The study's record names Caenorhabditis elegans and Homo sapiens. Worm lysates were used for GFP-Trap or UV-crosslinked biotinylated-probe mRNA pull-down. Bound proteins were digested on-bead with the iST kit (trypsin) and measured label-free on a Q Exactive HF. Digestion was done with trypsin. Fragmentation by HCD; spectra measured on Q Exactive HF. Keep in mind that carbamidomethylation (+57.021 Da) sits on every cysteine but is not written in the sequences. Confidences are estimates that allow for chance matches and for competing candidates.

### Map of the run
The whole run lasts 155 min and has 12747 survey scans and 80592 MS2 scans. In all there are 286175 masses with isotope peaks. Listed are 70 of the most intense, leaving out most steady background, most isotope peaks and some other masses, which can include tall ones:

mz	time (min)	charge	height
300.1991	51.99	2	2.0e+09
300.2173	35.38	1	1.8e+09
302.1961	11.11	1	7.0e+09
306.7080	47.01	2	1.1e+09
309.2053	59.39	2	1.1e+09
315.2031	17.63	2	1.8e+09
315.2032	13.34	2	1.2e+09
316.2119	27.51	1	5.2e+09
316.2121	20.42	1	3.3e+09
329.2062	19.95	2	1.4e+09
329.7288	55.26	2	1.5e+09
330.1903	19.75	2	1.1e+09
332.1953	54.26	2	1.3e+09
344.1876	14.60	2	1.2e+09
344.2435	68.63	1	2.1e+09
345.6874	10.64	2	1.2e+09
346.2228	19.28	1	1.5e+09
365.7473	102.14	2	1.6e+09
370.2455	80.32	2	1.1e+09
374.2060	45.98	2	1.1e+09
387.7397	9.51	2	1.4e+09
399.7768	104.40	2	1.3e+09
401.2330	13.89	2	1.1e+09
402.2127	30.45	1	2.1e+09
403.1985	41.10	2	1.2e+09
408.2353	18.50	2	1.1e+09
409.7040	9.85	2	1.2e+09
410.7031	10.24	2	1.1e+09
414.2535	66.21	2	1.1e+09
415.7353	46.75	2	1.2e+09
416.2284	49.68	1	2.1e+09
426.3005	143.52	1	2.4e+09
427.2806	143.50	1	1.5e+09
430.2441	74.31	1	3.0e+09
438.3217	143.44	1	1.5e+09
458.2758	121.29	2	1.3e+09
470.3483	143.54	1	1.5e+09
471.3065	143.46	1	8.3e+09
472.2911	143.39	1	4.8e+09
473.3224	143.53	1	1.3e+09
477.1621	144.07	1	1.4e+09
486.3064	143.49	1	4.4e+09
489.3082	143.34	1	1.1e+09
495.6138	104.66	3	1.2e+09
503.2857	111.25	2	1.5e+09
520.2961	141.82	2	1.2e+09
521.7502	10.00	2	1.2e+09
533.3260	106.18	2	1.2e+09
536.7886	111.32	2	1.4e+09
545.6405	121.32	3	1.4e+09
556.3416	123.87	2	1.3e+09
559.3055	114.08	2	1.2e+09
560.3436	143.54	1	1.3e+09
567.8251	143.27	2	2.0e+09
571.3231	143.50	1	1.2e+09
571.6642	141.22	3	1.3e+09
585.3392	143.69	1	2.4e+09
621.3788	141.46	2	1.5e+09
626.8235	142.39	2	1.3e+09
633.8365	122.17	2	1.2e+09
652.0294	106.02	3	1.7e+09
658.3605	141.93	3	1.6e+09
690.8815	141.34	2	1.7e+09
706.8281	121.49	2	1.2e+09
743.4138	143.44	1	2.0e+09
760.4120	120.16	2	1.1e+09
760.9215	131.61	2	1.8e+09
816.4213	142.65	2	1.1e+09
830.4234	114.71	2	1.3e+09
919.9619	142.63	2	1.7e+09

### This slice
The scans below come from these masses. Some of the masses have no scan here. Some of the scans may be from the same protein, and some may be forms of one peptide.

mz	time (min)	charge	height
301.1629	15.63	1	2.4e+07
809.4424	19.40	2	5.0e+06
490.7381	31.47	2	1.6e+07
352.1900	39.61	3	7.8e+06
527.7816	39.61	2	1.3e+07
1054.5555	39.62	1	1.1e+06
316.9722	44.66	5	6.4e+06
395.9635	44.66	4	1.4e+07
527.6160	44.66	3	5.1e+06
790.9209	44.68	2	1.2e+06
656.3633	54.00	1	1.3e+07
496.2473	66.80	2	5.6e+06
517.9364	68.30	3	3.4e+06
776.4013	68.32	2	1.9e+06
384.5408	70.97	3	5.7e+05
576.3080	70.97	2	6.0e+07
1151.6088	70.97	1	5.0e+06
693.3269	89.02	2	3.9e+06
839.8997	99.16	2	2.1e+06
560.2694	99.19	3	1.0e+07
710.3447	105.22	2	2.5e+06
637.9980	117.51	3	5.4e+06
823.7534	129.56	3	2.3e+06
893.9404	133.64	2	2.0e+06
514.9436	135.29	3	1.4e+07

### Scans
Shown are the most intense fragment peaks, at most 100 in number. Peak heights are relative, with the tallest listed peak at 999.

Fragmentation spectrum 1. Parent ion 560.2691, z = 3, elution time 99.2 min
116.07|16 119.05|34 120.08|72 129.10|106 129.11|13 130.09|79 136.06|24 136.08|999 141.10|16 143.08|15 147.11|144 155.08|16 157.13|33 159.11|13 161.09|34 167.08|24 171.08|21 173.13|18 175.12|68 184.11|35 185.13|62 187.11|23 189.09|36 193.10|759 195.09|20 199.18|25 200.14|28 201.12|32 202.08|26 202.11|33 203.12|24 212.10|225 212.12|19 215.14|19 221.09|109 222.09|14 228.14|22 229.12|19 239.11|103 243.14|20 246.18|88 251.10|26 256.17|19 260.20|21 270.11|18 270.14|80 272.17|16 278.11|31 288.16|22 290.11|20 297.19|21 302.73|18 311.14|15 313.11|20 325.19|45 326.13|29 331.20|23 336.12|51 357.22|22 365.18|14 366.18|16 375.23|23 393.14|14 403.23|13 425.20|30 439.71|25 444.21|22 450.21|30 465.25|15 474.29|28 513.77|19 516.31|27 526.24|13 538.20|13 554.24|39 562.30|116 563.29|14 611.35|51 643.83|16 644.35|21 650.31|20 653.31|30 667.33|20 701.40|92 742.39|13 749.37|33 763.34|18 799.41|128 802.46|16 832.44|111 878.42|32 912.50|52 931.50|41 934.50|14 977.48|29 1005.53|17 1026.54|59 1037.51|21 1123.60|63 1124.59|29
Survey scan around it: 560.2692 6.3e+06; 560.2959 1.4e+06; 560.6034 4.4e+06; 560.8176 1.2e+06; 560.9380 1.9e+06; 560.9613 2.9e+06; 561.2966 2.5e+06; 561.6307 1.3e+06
Ions assigned:
- y1 +K, 147.11
- y2 +V, 246.18
- y3 +E, 375.23
- y4 +V, 474.29
- y5 +H, 611.35
- y6 +M, 742.39
- y7 +G, 799.41
- y8 +I, 912.50
- y9 +N, 1026.54
- y9++, 513.77
- y10 +P, 1123.60
- y10++, 562.30
- y11++ +Y, 643.83
- b2 +GY, 221.09
- b3 +G, 278.11
- b4 +D, 393.14
- y1-H2O, 129.10
- y1-NH3, 130.09
- y3-H2O, 357.22
- b5-H2O, 538.20
- a2, 193.10
- int. PN-CO, 184.11
- int. NI-CO, 200.14
- int. PN, 212.10
- int. NI, 228.14
- int. PNI, 325.19
- int. GMH, 326.13
- int. YGD, 336.12
- int. HVE, 366.18
- int. GMHV, 425.20
- int. HVEV, 465.25
- int. PNIGMH, 650.31
- imm. Y, 136.08
- b2 M+1, 222.09
Sequences that fit:
  GYGDYPNIGMHVEVK - high
From: GOLD domain-containing protein (tmed-4, Q9U1Z4)

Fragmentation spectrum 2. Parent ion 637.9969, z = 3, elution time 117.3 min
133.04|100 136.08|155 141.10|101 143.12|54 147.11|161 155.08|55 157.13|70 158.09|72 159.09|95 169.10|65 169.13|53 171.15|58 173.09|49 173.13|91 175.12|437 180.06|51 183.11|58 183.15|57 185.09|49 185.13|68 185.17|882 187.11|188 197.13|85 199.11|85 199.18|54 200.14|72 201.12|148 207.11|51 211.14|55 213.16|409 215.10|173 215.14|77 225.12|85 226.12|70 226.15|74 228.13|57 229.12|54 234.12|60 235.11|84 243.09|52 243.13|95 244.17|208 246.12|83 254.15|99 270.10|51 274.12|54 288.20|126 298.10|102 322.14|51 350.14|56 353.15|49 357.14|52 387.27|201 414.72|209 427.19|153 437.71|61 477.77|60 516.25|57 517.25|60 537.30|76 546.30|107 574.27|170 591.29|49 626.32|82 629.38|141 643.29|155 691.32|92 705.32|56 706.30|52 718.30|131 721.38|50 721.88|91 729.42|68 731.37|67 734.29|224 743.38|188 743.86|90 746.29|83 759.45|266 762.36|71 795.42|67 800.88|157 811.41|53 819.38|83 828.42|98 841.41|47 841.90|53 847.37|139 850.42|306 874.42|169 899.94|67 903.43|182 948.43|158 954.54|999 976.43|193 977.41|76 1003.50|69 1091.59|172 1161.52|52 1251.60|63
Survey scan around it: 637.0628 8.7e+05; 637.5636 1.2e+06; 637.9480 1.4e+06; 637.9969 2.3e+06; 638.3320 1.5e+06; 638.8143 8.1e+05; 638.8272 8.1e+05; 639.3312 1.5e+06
Ions assigned:
- y1 +R, 175.12
- y2 +I, 288.20
- y3 +V, 387.27
- y6 +NLD, 729.42
- y8 +PQ, 954.54
- y8++, 477.77
- y9 +H, 1091.59
- y9++, 546.30
- y10++ +C, 626.32
- y12++ +SF, 743.38
- y13++ +D, 800.88
- y14++ +V, 850.42
- y15++ +V, 899.94
- b2 +IV, 213.16
- y1-NH3, 158.09
- y9-H2O++, 537.30
- y14-H2O++, 841.41
- y14-NH3++, 841.90
- a2, 185.17
- imm. C(cam), 133.04
Sequences that fit:
  IVVDSFCHPQNLDVIR - high
From: Glycine cleavage system P protein (gldc-1, Q21962)

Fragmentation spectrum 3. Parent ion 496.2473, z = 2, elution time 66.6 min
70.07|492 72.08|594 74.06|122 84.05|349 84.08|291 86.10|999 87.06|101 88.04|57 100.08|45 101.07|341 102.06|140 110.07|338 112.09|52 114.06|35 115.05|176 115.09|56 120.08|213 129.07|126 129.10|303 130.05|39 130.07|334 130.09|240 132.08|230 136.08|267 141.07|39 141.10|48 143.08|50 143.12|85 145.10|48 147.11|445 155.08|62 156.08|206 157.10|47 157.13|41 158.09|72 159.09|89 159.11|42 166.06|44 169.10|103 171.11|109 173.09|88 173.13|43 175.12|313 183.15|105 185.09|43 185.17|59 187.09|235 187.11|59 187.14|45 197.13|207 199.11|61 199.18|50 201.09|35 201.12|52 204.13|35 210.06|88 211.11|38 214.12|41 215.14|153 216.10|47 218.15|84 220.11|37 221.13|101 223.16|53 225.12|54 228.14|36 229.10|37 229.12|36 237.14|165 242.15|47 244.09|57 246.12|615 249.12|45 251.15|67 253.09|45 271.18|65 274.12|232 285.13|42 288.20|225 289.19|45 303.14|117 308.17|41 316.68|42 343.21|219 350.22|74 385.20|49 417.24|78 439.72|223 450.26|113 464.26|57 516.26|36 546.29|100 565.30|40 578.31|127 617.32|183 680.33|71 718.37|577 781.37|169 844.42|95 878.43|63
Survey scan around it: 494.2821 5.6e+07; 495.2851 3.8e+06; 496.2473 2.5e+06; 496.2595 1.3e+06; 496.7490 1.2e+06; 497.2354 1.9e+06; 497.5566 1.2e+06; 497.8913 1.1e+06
Ions assigned:
- y1 +R, 175.12
- y2 +L, 288.20
- y3 +E, 417.24
- y4 +E, 546.29
- y5 +A, 617.32
- y6 +T, 718.37
- b2 +SW, 274.12
- y1-NH3, 158.09
- y2-NH3, 271.18
- a2, 246.12
- imm. T, 74.06
- imm. E-H2O, 84.05
- imm. L/I, 86.10
- imm. E, 102.06
- imm. R-NH3, 112.09
- imm. W, 159.09
Sequences that fit:
  SWTAEELR - high
From: Large ribosomal subunit protein uL29m (mrpl-47, Q2L6V2)

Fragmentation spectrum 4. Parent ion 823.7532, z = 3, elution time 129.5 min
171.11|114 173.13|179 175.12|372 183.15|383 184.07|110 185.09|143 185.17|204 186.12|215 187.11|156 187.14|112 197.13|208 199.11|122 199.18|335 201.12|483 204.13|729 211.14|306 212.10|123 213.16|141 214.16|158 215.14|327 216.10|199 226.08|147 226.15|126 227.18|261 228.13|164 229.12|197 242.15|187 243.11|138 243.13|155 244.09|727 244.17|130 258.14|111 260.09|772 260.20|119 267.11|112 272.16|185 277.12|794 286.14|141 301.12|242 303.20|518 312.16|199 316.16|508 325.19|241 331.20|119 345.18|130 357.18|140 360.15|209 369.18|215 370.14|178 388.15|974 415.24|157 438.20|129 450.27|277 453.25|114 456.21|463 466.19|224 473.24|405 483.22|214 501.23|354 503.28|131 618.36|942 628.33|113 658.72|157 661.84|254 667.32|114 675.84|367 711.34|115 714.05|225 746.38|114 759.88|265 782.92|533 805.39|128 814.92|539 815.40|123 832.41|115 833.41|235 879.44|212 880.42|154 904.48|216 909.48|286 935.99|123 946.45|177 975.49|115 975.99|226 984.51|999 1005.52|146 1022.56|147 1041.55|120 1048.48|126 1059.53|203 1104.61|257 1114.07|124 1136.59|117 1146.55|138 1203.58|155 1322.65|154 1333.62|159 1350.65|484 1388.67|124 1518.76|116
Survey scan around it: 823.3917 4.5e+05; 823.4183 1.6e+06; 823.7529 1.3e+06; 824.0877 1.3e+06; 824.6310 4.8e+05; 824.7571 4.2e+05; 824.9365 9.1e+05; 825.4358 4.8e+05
Ions assigned:
- y2 +GK, 204.13
- y3 +V, 303.20
- y4 +F, 450.27
- y6 +PA, 618.36
- y9 +SGF, 909.48
- y10 +L, 1022.56
- y16++, 879.44
- y17++ +L, 935.99
- y18++ +P, 984.51
- b3 +SGD, 260.09
- b4 +Q, 388.15
- b5 +L, 501.23
- y2-H2O, 186.12
- y2-NH3, 187.11
- y10-NH3++, 503.28
- y12-H2O++, 628.33
- y18-H2O++, 975.49
- y18-NH3++, 975.99
- b4-H2O, 370.14
- b5-H2O, 483.22
- a4, 360.15
- a5, 473.24
- int. LSG, 258.14
- int. GDQ, 301.12
- int. PLN, 325.19
- int. DQL, 357.18
- int. PAFV, 415.24
- int. PLNQ, 453.25
Sequences that fit:
  SGDQLPLNQQNHNLSGFPAFVGK selected as M+1 - high
From: Poly(A) RNA polymerase gld-2 (gld-2, O17087)

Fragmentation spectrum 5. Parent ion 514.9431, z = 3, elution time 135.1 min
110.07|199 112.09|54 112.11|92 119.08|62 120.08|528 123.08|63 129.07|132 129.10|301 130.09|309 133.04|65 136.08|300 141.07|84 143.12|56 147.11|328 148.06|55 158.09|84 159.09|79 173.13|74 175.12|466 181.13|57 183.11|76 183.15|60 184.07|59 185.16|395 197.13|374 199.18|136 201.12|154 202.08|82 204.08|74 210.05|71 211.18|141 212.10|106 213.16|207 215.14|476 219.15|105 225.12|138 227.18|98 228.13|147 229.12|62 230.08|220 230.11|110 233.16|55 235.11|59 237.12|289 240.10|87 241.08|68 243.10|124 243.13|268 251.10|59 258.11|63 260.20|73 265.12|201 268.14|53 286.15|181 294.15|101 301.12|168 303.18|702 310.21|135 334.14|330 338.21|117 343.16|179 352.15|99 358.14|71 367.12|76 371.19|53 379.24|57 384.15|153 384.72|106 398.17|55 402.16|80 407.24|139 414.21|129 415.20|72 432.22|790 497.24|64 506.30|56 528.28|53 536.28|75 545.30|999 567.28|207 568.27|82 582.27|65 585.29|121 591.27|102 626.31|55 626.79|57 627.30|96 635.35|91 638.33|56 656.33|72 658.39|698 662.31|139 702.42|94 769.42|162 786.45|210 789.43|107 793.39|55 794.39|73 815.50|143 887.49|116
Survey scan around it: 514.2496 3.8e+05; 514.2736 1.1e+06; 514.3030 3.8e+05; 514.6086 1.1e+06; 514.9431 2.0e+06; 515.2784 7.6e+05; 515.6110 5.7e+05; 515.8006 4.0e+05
Ions assigned:
- y1 +R, 175.12
- y2 +Q, 303.18
- y3 +E, 432.22
- y4 +L, 545.30
- y5 +L, 658.39
- y6 +Q, 786.45
- y7 +T, 887.49
- b2 +EL, 243.13
- b5 +IND, 585.29
- b6 +A, 656.33
- y1-NH3, 158.09
- y2-NH3, 286.15
- y3-H2O, 414.21
- y3-NH3, 415.20
- y4-NH3, 528.28
- y6-NH3, 769.42
- y6-H2O++, 384.72
- b2-H2O, 225.12
- b3-H2O, 338.21
- b5-H2O, 567.28
- a2, 215.14
- int. NDA, 301.12
- int. IND, 343.16
- int. LEQ, 371.19
- int. NDAT, 402.16
- imm. R-NH3, 112.09
Sequences that fit:
  ELINDATQLLEQR - high
From: Probable ribosome biogenesis protein RLP24 (rsl-24D1, Q17606)

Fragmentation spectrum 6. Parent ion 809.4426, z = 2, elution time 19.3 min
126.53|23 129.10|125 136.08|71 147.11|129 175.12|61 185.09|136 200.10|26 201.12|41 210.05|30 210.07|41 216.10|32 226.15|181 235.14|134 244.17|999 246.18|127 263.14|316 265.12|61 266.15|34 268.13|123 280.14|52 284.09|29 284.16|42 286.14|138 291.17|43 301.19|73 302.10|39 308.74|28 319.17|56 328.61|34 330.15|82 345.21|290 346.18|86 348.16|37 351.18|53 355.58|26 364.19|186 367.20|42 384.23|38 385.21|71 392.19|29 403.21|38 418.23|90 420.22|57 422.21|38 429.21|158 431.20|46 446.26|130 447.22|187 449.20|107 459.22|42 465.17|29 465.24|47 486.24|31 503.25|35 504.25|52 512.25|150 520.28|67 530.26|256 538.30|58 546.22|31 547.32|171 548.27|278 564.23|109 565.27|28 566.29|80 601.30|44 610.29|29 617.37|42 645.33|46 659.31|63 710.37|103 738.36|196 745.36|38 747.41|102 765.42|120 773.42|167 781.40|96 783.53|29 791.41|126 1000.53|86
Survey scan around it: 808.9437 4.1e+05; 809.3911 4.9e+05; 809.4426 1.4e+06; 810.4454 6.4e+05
Ions assigned: none
Sequences that fit: unassigned

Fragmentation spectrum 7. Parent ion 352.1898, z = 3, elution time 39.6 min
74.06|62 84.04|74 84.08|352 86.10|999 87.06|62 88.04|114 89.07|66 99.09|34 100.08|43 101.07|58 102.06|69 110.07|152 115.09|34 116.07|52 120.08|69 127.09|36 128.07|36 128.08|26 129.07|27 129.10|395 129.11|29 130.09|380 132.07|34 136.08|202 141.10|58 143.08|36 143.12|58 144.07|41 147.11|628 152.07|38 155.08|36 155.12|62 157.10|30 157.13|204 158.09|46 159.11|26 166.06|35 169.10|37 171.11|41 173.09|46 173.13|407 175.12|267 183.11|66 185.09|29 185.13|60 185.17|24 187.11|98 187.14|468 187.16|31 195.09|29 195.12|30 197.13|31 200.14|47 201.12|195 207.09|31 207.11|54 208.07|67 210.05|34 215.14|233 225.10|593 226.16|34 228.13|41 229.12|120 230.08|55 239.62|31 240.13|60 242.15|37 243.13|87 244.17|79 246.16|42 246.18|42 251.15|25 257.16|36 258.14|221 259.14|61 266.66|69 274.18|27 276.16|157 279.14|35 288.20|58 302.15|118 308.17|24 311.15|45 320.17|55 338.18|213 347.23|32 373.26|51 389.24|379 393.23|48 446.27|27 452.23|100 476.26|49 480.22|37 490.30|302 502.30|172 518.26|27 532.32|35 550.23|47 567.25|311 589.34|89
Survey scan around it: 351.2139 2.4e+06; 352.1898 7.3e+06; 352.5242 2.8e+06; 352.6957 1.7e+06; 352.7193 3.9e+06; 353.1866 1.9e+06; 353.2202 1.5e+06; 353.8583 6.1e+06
Ions assigned:
- y1 +K, 147.11
- y1++, 74.06
- y2 +E, 276.16
- y3 +L, 389.24
- y3++, 195.12
- b2 +SH, 225.10
- b3 +I, 338.18
- b4 +N, 452.23
- b5 +D, 567.25
- y1-H2O, 129.10
- y1-NH3, 130.09
- y2-H2O, 258.14
- b2-H2O, 207.09
- b3-H2O, 320.17
- b5-NH3, 550.23
- int. HIND, 480.22
- imm. E-H2O, 84.04
- imm. K-NH3, 84.08
- imm. L/I, 86.10
- imm. N, 87.06
- imm. D, 88.04
- imm. E, 102.06
- imm. H, 110.07
Sequences that fit:
  SHINDVLEK - high
From: CaDmium Responsive (cdr-6, G5EET3)

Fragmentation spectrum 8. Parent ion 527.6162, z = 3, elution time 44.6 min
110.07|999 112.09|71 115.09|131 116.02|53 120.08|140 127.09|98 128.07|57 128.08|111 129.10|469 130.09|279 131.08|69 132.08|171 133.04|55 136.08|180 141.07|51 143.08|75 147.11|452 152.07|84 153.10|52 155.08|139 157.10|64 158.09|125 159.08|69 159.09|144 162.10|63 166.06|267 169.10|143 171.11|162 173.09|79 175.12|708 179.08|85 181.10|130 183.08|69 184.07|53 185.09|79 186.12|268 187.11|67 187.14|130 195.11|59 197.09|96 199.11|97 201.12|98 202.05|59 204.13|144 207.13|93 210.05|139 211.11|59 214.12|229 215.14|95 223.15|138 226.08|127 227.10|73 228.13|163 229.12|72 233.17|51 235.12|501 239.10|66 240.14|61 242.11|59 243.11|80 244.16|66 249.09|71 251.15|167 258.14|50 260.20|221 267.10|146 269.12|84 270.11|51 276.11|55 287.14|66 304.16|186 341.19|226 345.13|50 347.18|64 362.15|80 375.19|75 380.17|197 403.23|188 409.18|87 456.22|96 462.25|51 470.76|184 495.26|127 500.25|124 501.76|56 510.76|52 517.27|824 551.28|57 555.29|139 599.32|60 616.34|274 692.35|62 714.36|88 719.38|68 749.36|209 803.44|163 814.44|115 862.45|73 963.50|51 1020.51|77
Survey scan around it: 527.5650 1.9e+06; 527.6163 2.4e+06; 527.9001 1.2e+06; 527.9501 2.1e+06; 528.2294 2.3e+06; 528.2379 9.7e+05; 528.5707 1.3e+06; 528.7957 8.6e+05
Ions assigned:
- y1 +K, 147.11
- y2 +G, 204.13
- y3 +H, 341.19
- y4 +D, 456.22
- y5 +V, 555.29
- y6 +H, 692.35
- y7 +G, 749.36
- y7++, 375.19
- y8 +I, 862.45
- y9 +T, 963.50
- y10 +G, 1020.51
- y10++, 510.76
- y14+++, 495.26
- b2 +PH, 235.12
- b4 +LN, 462.25
- b7 +VGT, 719.38
- y1-H2O, 129.10
- y1-NH3, 130.09
- y2-H2O, 186.12
- y2-NH3, 187.11
- y10-H2O++, 501.76
- a2, 207.13
- int. VGT-H2O, 240.14
- int. VGT, 258.14
- int. GHVD, 409.18
- imm. H, 110.07
Sequences that fit:
  PHLNVGTIGHVDHGK - high
From: Elongation factor Tu, mitochondrial (tufm-1, G5ECM6)

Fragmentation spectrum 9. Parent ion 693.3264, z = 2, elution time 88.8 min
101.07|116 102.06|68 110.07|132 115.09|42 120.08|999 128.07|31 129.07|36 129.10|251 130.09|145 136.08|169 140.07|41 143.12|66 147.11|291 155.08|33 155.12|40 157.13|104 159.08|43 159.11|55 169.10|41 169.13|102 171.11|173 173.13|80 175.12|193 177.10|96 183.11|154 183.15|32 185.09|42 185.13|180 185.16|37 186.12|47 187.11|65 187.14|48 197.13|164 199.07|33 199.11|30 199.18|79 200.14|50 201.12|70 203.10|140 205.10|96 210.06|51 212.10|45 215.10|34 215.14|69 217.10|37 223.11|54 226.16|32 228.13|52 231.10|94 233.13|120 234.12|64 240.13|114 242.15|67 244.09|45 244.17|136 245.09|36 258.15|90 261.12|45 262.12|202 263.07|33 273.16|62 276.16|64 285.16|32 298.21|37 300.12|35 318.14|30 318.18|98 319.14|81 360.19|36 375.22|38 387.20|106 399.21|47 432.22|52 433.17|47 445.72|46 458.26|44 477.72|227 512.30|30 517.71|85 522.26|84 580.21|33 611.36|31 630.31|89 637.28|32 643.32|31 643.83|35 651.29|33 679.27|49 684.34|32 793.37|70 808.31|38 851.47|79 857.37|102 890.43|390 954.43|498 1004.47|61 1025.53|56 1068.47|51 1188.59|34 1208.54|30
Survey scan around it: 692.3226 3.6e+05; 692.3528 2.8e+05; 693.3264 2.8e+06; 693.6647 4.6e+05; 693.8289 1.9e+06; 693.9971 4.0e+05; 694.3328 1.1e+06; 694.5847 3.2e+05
Ions assigned:
- y1 +K, 147.11
- y2 +E, 276.16
- y3 +V, 375.22
- y4 +M[Oxidation], 522.26
- y5 +D, 637.28
- y7 +YG, 857.37
- y8 +P, 954.43
- y8++, 477.72
- y9 +N, 1068.47
- b2 +LG, 171.11
- b3 +F, 318.18
- b4 +N, 432.22
- y1-H2O, 129.10
- y1-NH3, 130.09
- y2-H2O, 258.15
- y4-CH4SO, 458.26
- y6-CH4SO, 630.31
- y7-CH4SO, 793.37
- y8-CH4SO, 890.43
- y8-CH4SO++, 445.72
- y9-CH4SO, 1004.47
- a2, 143.12
- int. GFN, 319.14
- int. PYGD, 433.17
- int. PYGDM[Oxidation], 580.21
- int. PYGDM[Oxidation]V, 679.27
- imm. E, 102.06
- imm. F, 120.08
- imm. Y, 136.08
Sequences that fit:
  LGFNPYGDM[Oxidation]VEK - high
From: Elongation factor Tu, mitochondrial (tufm-1, G5ECM6)

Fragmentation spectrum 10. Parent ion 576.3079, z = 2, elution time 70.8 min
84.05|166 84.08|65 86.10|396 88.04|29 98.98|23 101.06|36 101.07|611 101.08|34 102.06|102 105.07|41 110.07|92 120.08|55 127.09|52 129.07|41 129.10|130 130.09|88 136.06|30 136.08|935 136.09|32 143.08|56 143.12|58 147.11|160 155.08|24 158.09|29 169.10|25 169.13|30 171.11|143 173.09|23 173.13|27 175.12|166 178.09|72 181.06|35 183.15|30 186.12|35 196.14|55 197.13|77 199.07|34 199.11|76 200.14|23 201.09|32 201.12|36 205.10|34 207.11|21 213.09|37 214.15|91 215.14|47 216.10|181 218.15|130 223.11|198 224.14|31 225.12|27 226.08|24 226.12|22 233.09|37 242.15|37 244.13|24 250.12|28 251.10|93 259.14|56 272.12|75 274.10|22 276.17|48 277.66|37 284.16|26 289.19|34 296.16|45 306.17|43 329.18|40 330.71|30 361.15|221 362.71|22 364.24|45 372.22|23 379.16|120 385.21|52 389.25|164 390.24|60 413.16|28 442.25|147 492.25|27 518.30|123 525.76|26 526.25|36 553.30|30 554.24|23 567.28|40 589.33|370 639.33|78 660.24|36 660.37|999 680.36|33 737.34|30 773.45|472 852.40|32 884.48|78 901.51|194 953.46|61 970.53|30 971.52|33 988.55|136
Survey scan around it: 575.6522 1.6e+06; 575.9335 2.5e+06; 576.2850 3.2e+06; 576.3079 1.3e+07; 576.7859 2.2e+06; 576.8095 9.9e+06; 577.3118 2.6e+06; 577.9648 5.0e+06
Ions assigned:
- y1 +R, 175.12
- y2 +T, 276.17
- y3 +I, 389.25
- y4 +E, 518.30
- y5 +A, 589.33
- y6 +A, 660.37
- y7 +I, 773.45
- y8 +Q, 901.51
- y9 +S, 988.55
- b2 +YS, 251.10
- b3 +Q, 379.16
- b4 +I, 492.25
- y1-NH3, 158.09
- y2-NH3, 259.14
- y3-NH3, 372.22
- y8-NH3, 884.48
- y8-H2O++, 442.25
- y9-H2O, 970.53
- y9-NH3, 971.52
- b2-H2O, 233.09
- b3-H2O, 361.15
- a2, 223.11
- int. AA, 143.08
- int. AE-CO, 173.09
- int. IT-H2O, 197.13
- int. AE, 201.09
- int. QI-CO, 214.15
- int. IT, 215.14
- int. SQ, 216.10
- int. QI, 242.15
- int. AAE, 272.12
- int. SQI, 329.18
- int. IAAE, 385.21
- imm. E-H2O, 84.05
- imm. L/I, 86.10
- imm. Q, 101.07
- imm. E, 102.06
- imm. Y, 136.08
Sequences that fit:
  YSQIAAEITR - high
From: ATP synthase subunit epsilon, mitochondrial (hpo-18, O16298)

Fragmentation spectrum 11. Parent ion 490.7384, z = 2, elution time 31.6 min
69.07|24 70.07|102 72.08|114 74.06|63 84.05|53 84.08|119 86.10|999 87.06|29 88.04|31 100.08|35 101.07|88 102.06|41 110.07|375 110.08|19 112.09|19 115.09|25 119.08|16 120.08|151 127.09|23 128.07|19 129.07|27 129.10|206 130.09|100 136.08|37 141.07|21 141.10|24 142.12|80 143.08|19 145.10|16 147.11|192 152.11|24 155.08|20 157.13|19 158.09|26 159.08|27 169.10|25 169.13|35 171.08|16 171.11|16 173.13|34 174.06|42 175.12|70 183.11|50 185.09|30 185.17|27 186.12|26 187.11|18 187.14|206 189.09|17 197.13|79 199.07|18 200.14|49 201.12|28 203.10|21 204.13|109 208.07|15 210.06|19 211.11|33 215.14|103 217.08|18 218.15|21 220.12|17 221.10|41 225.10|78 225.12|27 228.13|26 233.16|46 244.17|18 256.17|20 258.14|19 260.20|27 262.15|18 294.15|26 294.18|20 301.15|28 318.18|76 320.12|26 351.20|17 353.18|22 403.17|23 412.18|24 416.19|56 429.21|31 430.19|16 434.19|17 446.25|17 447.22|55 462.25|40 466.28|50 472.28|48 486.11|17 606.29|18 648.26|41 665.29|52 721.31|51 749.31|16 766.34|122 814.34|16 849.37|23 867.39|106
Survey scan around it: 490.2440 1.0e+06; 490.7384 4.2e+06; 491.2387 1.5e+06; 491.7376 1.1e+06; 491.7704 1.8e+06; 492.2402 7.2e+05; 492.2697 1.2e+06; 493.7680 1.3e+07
Ions assigned:
- y1 +K, 147.11
- y2 +G, 204.13
- y3 +N, 318.18
- y4 +E, 447.22
- y5 +W[Dioxidation], 665.29
- y6 +T, 766.34
- y7 +T, 867.39
- y7++, 434.19
- b2 +IT, 215.14
- y1-H2O, 129.10
- y1-NH3, 130.09
- y2-H2O, 186.12
- y2-NH3, 187.11
- y3-NH3, 301.15
- y4-H2O, 429.21
- y4-NH3, 430.19
- y5-NH3, 648.26
- y6-NH3, 749.31
- y7-H2O, 849.37
- b2-H2O, 197.13
- a2, 187.14
- int. TT-H2O, 185.09
- int. TT, 203.10
- int. TW[Dioxidation], 320.12
- imm. T, 74.06
- imm. E-H2O, 84.05
- imm. K-NH3, 84.08
- imm. L/I, 86.10
- imm. N, 87.06
- imm. E, 102.06
Sequences that fit:
  ITTW[Dioxidation]ENGK - fairly high
From: ATP synthase subunit epsilon, mitochondrial (hpo-18, O16298)

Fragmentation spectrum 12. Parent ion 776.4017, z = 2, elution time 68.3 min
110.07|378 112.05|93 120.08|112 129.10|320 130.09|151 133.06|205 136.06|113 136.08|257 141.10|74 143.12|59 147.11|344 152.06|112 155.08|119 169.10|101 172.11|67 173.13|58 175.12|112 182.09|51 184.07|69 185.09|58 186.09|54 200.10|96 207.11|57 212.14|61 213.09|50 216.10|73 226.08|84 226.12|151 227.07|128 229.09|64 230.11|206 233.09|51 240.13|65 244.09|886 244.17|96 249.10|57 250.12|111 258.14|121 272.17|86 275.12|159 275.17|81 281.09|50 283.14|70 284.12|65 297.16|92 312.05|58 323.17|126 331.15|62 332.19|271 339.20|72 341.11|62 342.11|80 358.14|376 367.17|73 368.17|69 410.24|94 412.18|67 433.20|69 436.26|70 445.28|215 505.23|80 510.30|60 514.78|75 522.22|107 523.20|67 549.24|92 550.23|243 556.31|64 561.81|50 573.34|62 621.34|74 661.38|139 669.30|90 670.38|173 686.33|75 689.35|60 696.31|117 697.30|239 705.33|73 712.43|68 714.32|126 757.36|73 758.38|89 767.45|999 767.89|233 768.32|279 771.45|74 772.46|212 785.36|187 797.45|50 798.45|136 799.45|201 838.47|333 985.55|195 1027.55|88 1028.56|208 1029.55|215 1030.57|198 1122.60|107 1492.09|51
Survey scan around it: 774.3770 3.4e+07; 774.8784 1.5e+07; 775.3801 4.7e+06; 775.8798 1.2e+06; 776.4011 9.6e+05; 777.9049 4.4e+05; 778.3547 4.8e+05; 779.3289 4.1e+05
Ions assigned:
- y1 +K, 147.11
- y2 +Q, 275.17
- y3 +G, 332.19
- y4 +L, 445.28
- y5 +Q, 573.34
- y6 +P, 670.38
- y7 +P, 767.45
- y8 +A, 838.47
- y9 +F, 985.55
- y10 +H, 1122.60
- y10++, 561.81
- b2 +QA, 200.10
- b6, 714.32
- b7 +A, 785.36
- y1-H2O, 129.10
- y1-NH3, 130.09
- y2-NH3, 258.14
- y5-NH3, 556.31
- b2-H2O, 182.09
- b3-H2O, 283.14
- b3-NH3, 284.12
- b4-H2O, 412.18
- b5-H2O, 549.24
- b5-NH3, 550.23
- b6-H2O, 696.31
- b6-NH3, 697.30
- b7-NH3, 768.32
- b8-NH3++, 433.20
- a2, 172.11
- a6, 686.33
- a7, 757.36
- parent-NH3++, 767.89
- int. AP-CO, 141.10
- int. AP, 169.10
- int. GQ, 186.09
- int. PQ, 226.12
- int. PPQ, 323.17
- int. PQL, 339.20
- int. PPQL, 436.26
- imm. H, 110.07
- imm. F, 120.08
Sequences that fit:
  QATEHFAPPQLGQK - high
From: Large ribosomal subunit protein uL29m (mrpl-47, Q2L6V2)

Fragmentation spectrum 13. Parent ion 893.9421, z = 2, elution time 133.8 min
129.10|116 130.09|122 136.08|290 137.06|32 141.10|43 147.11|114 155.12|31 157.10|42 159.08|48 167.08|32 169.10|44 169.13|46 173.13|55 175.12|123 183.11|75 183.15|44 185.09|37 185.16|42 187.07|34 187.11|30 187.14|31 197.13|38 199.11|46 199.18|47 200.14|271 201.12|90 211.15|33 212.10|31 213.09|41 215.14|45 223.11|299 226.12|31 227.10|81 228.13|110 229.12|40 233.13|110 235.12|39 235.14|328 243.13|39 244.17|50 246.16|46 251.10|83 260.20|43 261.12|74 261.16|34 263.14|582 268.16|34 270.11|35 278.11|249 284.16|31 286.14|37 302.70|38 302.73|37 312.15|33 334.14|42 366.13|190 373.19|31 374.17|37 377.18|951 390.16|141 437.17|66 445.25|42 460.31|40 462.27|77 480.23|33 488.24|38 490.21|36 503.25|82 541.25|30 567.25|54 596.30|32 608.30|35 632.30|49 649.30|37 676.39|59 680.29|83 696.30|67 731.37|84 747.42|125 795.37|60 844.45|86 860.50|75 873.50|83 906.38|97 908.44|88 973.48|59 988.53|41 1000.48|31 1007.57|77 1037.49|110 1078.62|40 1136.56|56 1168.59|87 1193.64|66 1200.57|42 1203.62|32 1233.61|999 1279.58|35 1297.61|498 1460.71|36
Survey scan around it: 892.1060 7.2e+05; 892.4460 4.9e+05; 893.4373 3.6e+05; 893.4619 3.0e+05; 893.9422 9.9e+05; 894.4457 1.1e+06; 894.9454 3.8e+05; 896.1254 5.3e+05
Ions assigned:
- y1 +R, 175.12
- y2 +A, 246.16
- y4 +SM[Oxidation], 480.23
- y5 +S, 567.25
- y6 +E, 696.30
- y7 +V, 795.37
- y8 +I, 908.44
- y9 +E, 1037.49
- y10 +Y, 1200.57
- y11 +P, 1297.61
- y11++, 649.30
- b2 +VY, 263.14
- b3 +N, 377.18
- y6-CH4SO, 632.30
- y7-CH4SO, 731.37
- y10-CH4SO, 1136.56
- y11-CH4SO, 1233.61
- y11-H2O, 1279.58
- a2, 235.14
- int. PYE, 390.16
- int. IPYE, 503.25
- imm. Y, 136.08
Sequences that fit:
  VYNIPYEIVESSM[Oxidation]AR - high
From: CaDmium Responsive (cdr-6, G5EET3)

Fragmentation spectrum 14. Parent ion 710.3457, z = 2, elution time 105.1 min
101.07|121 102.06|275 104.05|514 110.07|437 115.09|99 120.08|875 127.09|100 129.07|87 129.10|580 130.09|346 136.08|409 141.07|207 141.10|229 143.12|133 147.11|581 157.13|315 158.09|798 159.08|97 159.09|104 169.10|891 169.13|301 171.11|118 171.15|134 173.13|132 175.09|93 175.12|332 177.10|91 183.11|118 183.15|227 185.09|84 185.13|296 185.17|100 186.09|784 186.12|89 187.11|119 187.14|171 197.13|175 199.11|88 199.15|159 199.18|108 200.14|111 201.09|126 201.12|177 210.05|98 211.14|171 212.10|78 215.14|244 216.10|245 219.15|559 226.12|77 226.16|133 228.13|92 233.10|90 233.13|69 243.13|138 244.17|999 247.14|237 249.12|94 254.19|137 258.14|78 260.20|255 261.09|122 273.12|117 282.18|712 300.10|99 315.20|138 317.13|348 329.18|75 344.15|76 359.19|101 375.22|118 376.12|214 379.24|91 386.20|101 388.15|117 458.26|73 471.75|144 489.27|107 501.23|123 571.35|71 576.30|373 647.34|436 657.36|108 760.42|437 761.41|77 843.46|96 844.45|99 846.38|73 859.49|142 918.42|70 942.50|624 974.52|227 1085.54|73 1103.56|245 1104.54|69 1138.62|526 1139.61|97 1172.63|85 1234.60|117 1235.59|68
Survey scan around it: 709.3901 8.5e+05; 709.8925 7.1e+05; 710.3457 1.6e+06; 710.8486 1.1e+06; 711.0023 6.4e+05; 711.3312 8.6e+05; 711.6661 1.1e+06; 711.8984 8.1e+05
Ions assigned:
- y1 +K, 147.11
- y2 +L, 260.20
- y3 +D, 375.22
- y4 +N, 489.27
- y5 +S, 576.30
- y6 +A, 647.34
- y7 +L, 760.42
- y8 +V, 859.49
- y9 +D, 974.52
- y10 +E, 1103.56
- y11 +M, 1234.60
- b2 +NA, 186.09
- b3 +M, 317.13
- y1-H2O, 129.10
- y1-NH3, 130.09
- y10-H2O, 1085.54
- b3-NH3, 300.10
- a2, 158.09
- int. ASN, 273.12
- int. EDV, 344.15
- int. MED, 376.12
- int. LASN, 386.20
- int. ASND, 388.15
- imm. E, 102.06
- imm. M, 104.05
Sequences that fit:
  NAMEDVLASNDLK - high
From: Uncharacterized protein (CELE_R04D3.2, Q21712)

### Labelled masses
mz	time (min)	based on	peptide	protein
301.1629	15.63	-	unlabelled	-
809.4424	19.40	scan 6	unlabelled	-
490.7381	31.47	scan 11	ITTW[Dioxidation]ENGK	hpo-18
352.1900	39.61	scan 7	SHINDVLEK	cdr-6
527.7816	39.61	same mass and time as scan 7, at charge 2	SHINDVLEK	cdr-6
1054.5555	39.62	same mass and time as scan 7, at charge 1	SHINDVLEK	cdr-6
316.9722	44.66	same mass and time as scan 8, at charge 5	PHLNVGTIGHVDHGK	tufm-1
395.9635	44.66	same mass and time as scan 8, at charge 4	PHLNVGTIGHVDHGK	tufm-1
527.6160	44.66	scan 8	PHLNVGTIGHVDHGK	tufm-1
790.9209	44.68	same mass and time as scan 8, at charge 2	PHLNVGTIGHVDHGK	tufm-1
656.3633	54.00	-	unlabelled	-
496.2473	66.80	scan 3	SWTAEELR	mrpl-47
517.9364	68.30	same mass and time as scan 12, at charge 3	QATEHFAPPQLGQK	mrpl-47
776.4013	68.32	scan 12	QATEHFAPPQLGQK	mrpl-47
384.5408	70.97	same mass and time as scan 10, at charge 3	YSQIAAEITR	hpo-18
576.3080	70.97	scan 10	YSQIAAEITR	hpo-18
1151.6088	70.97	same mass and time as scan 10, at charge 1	YSQIAAEITR	hpo-18
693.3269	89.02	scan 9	LGFNPYGDM[Oxidation]VEK	tufm-1
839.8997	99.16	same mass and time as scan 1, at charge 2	GYGDYPNIGMHVEVK	tmed-4
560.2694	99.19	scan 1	GYGDYPNIGMHVEVK	tmed-4
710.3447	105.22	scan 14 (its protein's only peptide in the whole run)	NAMEDVLASNDLK	Uncharacterized protein (Q21712) (rests on one peptide)
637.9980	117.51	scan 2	IVVDSFCHPQNLDVIR	gldc-1
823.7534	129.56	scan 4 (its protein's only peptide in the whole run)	SGDQLPLNQQNHNLSGFPAFVGK selected as M+1	gld-2 (rests on one peptide)
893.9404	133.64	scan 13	VYNIPYEIVESSM[Oxidation]AR	cdr-6
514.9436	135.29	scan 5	ELINDATQLLEQR	rsl-24D1

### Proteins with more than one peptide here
- Scans 3 and 12: 2 peptides of Large ribosomal subunit protein uL29m (mrpl-47, Q2L6V2). These scans cover residues 69-76 and 165-178 of its 234 residues.
- Scans 7 and 13: 2 peptides of CaDmium Responsive (cdr-6, G5EET3). These scans cover residues 73-87 and 246-254 of its 277 residues.
- Scans 8 and 9: 2 peptides of Elongation factor Tu, mitochondrial (tufm-1, G5ECM6). These scans cover residues 49-63 and 462-473 of its 496 residues.
- Scans 10 and 11: 2 peptides of ATP synthase subunit epsilon, mitochondrial (hpo-18, O16298). These scans cover residues 14-23 and 44-51 of its 54 residues.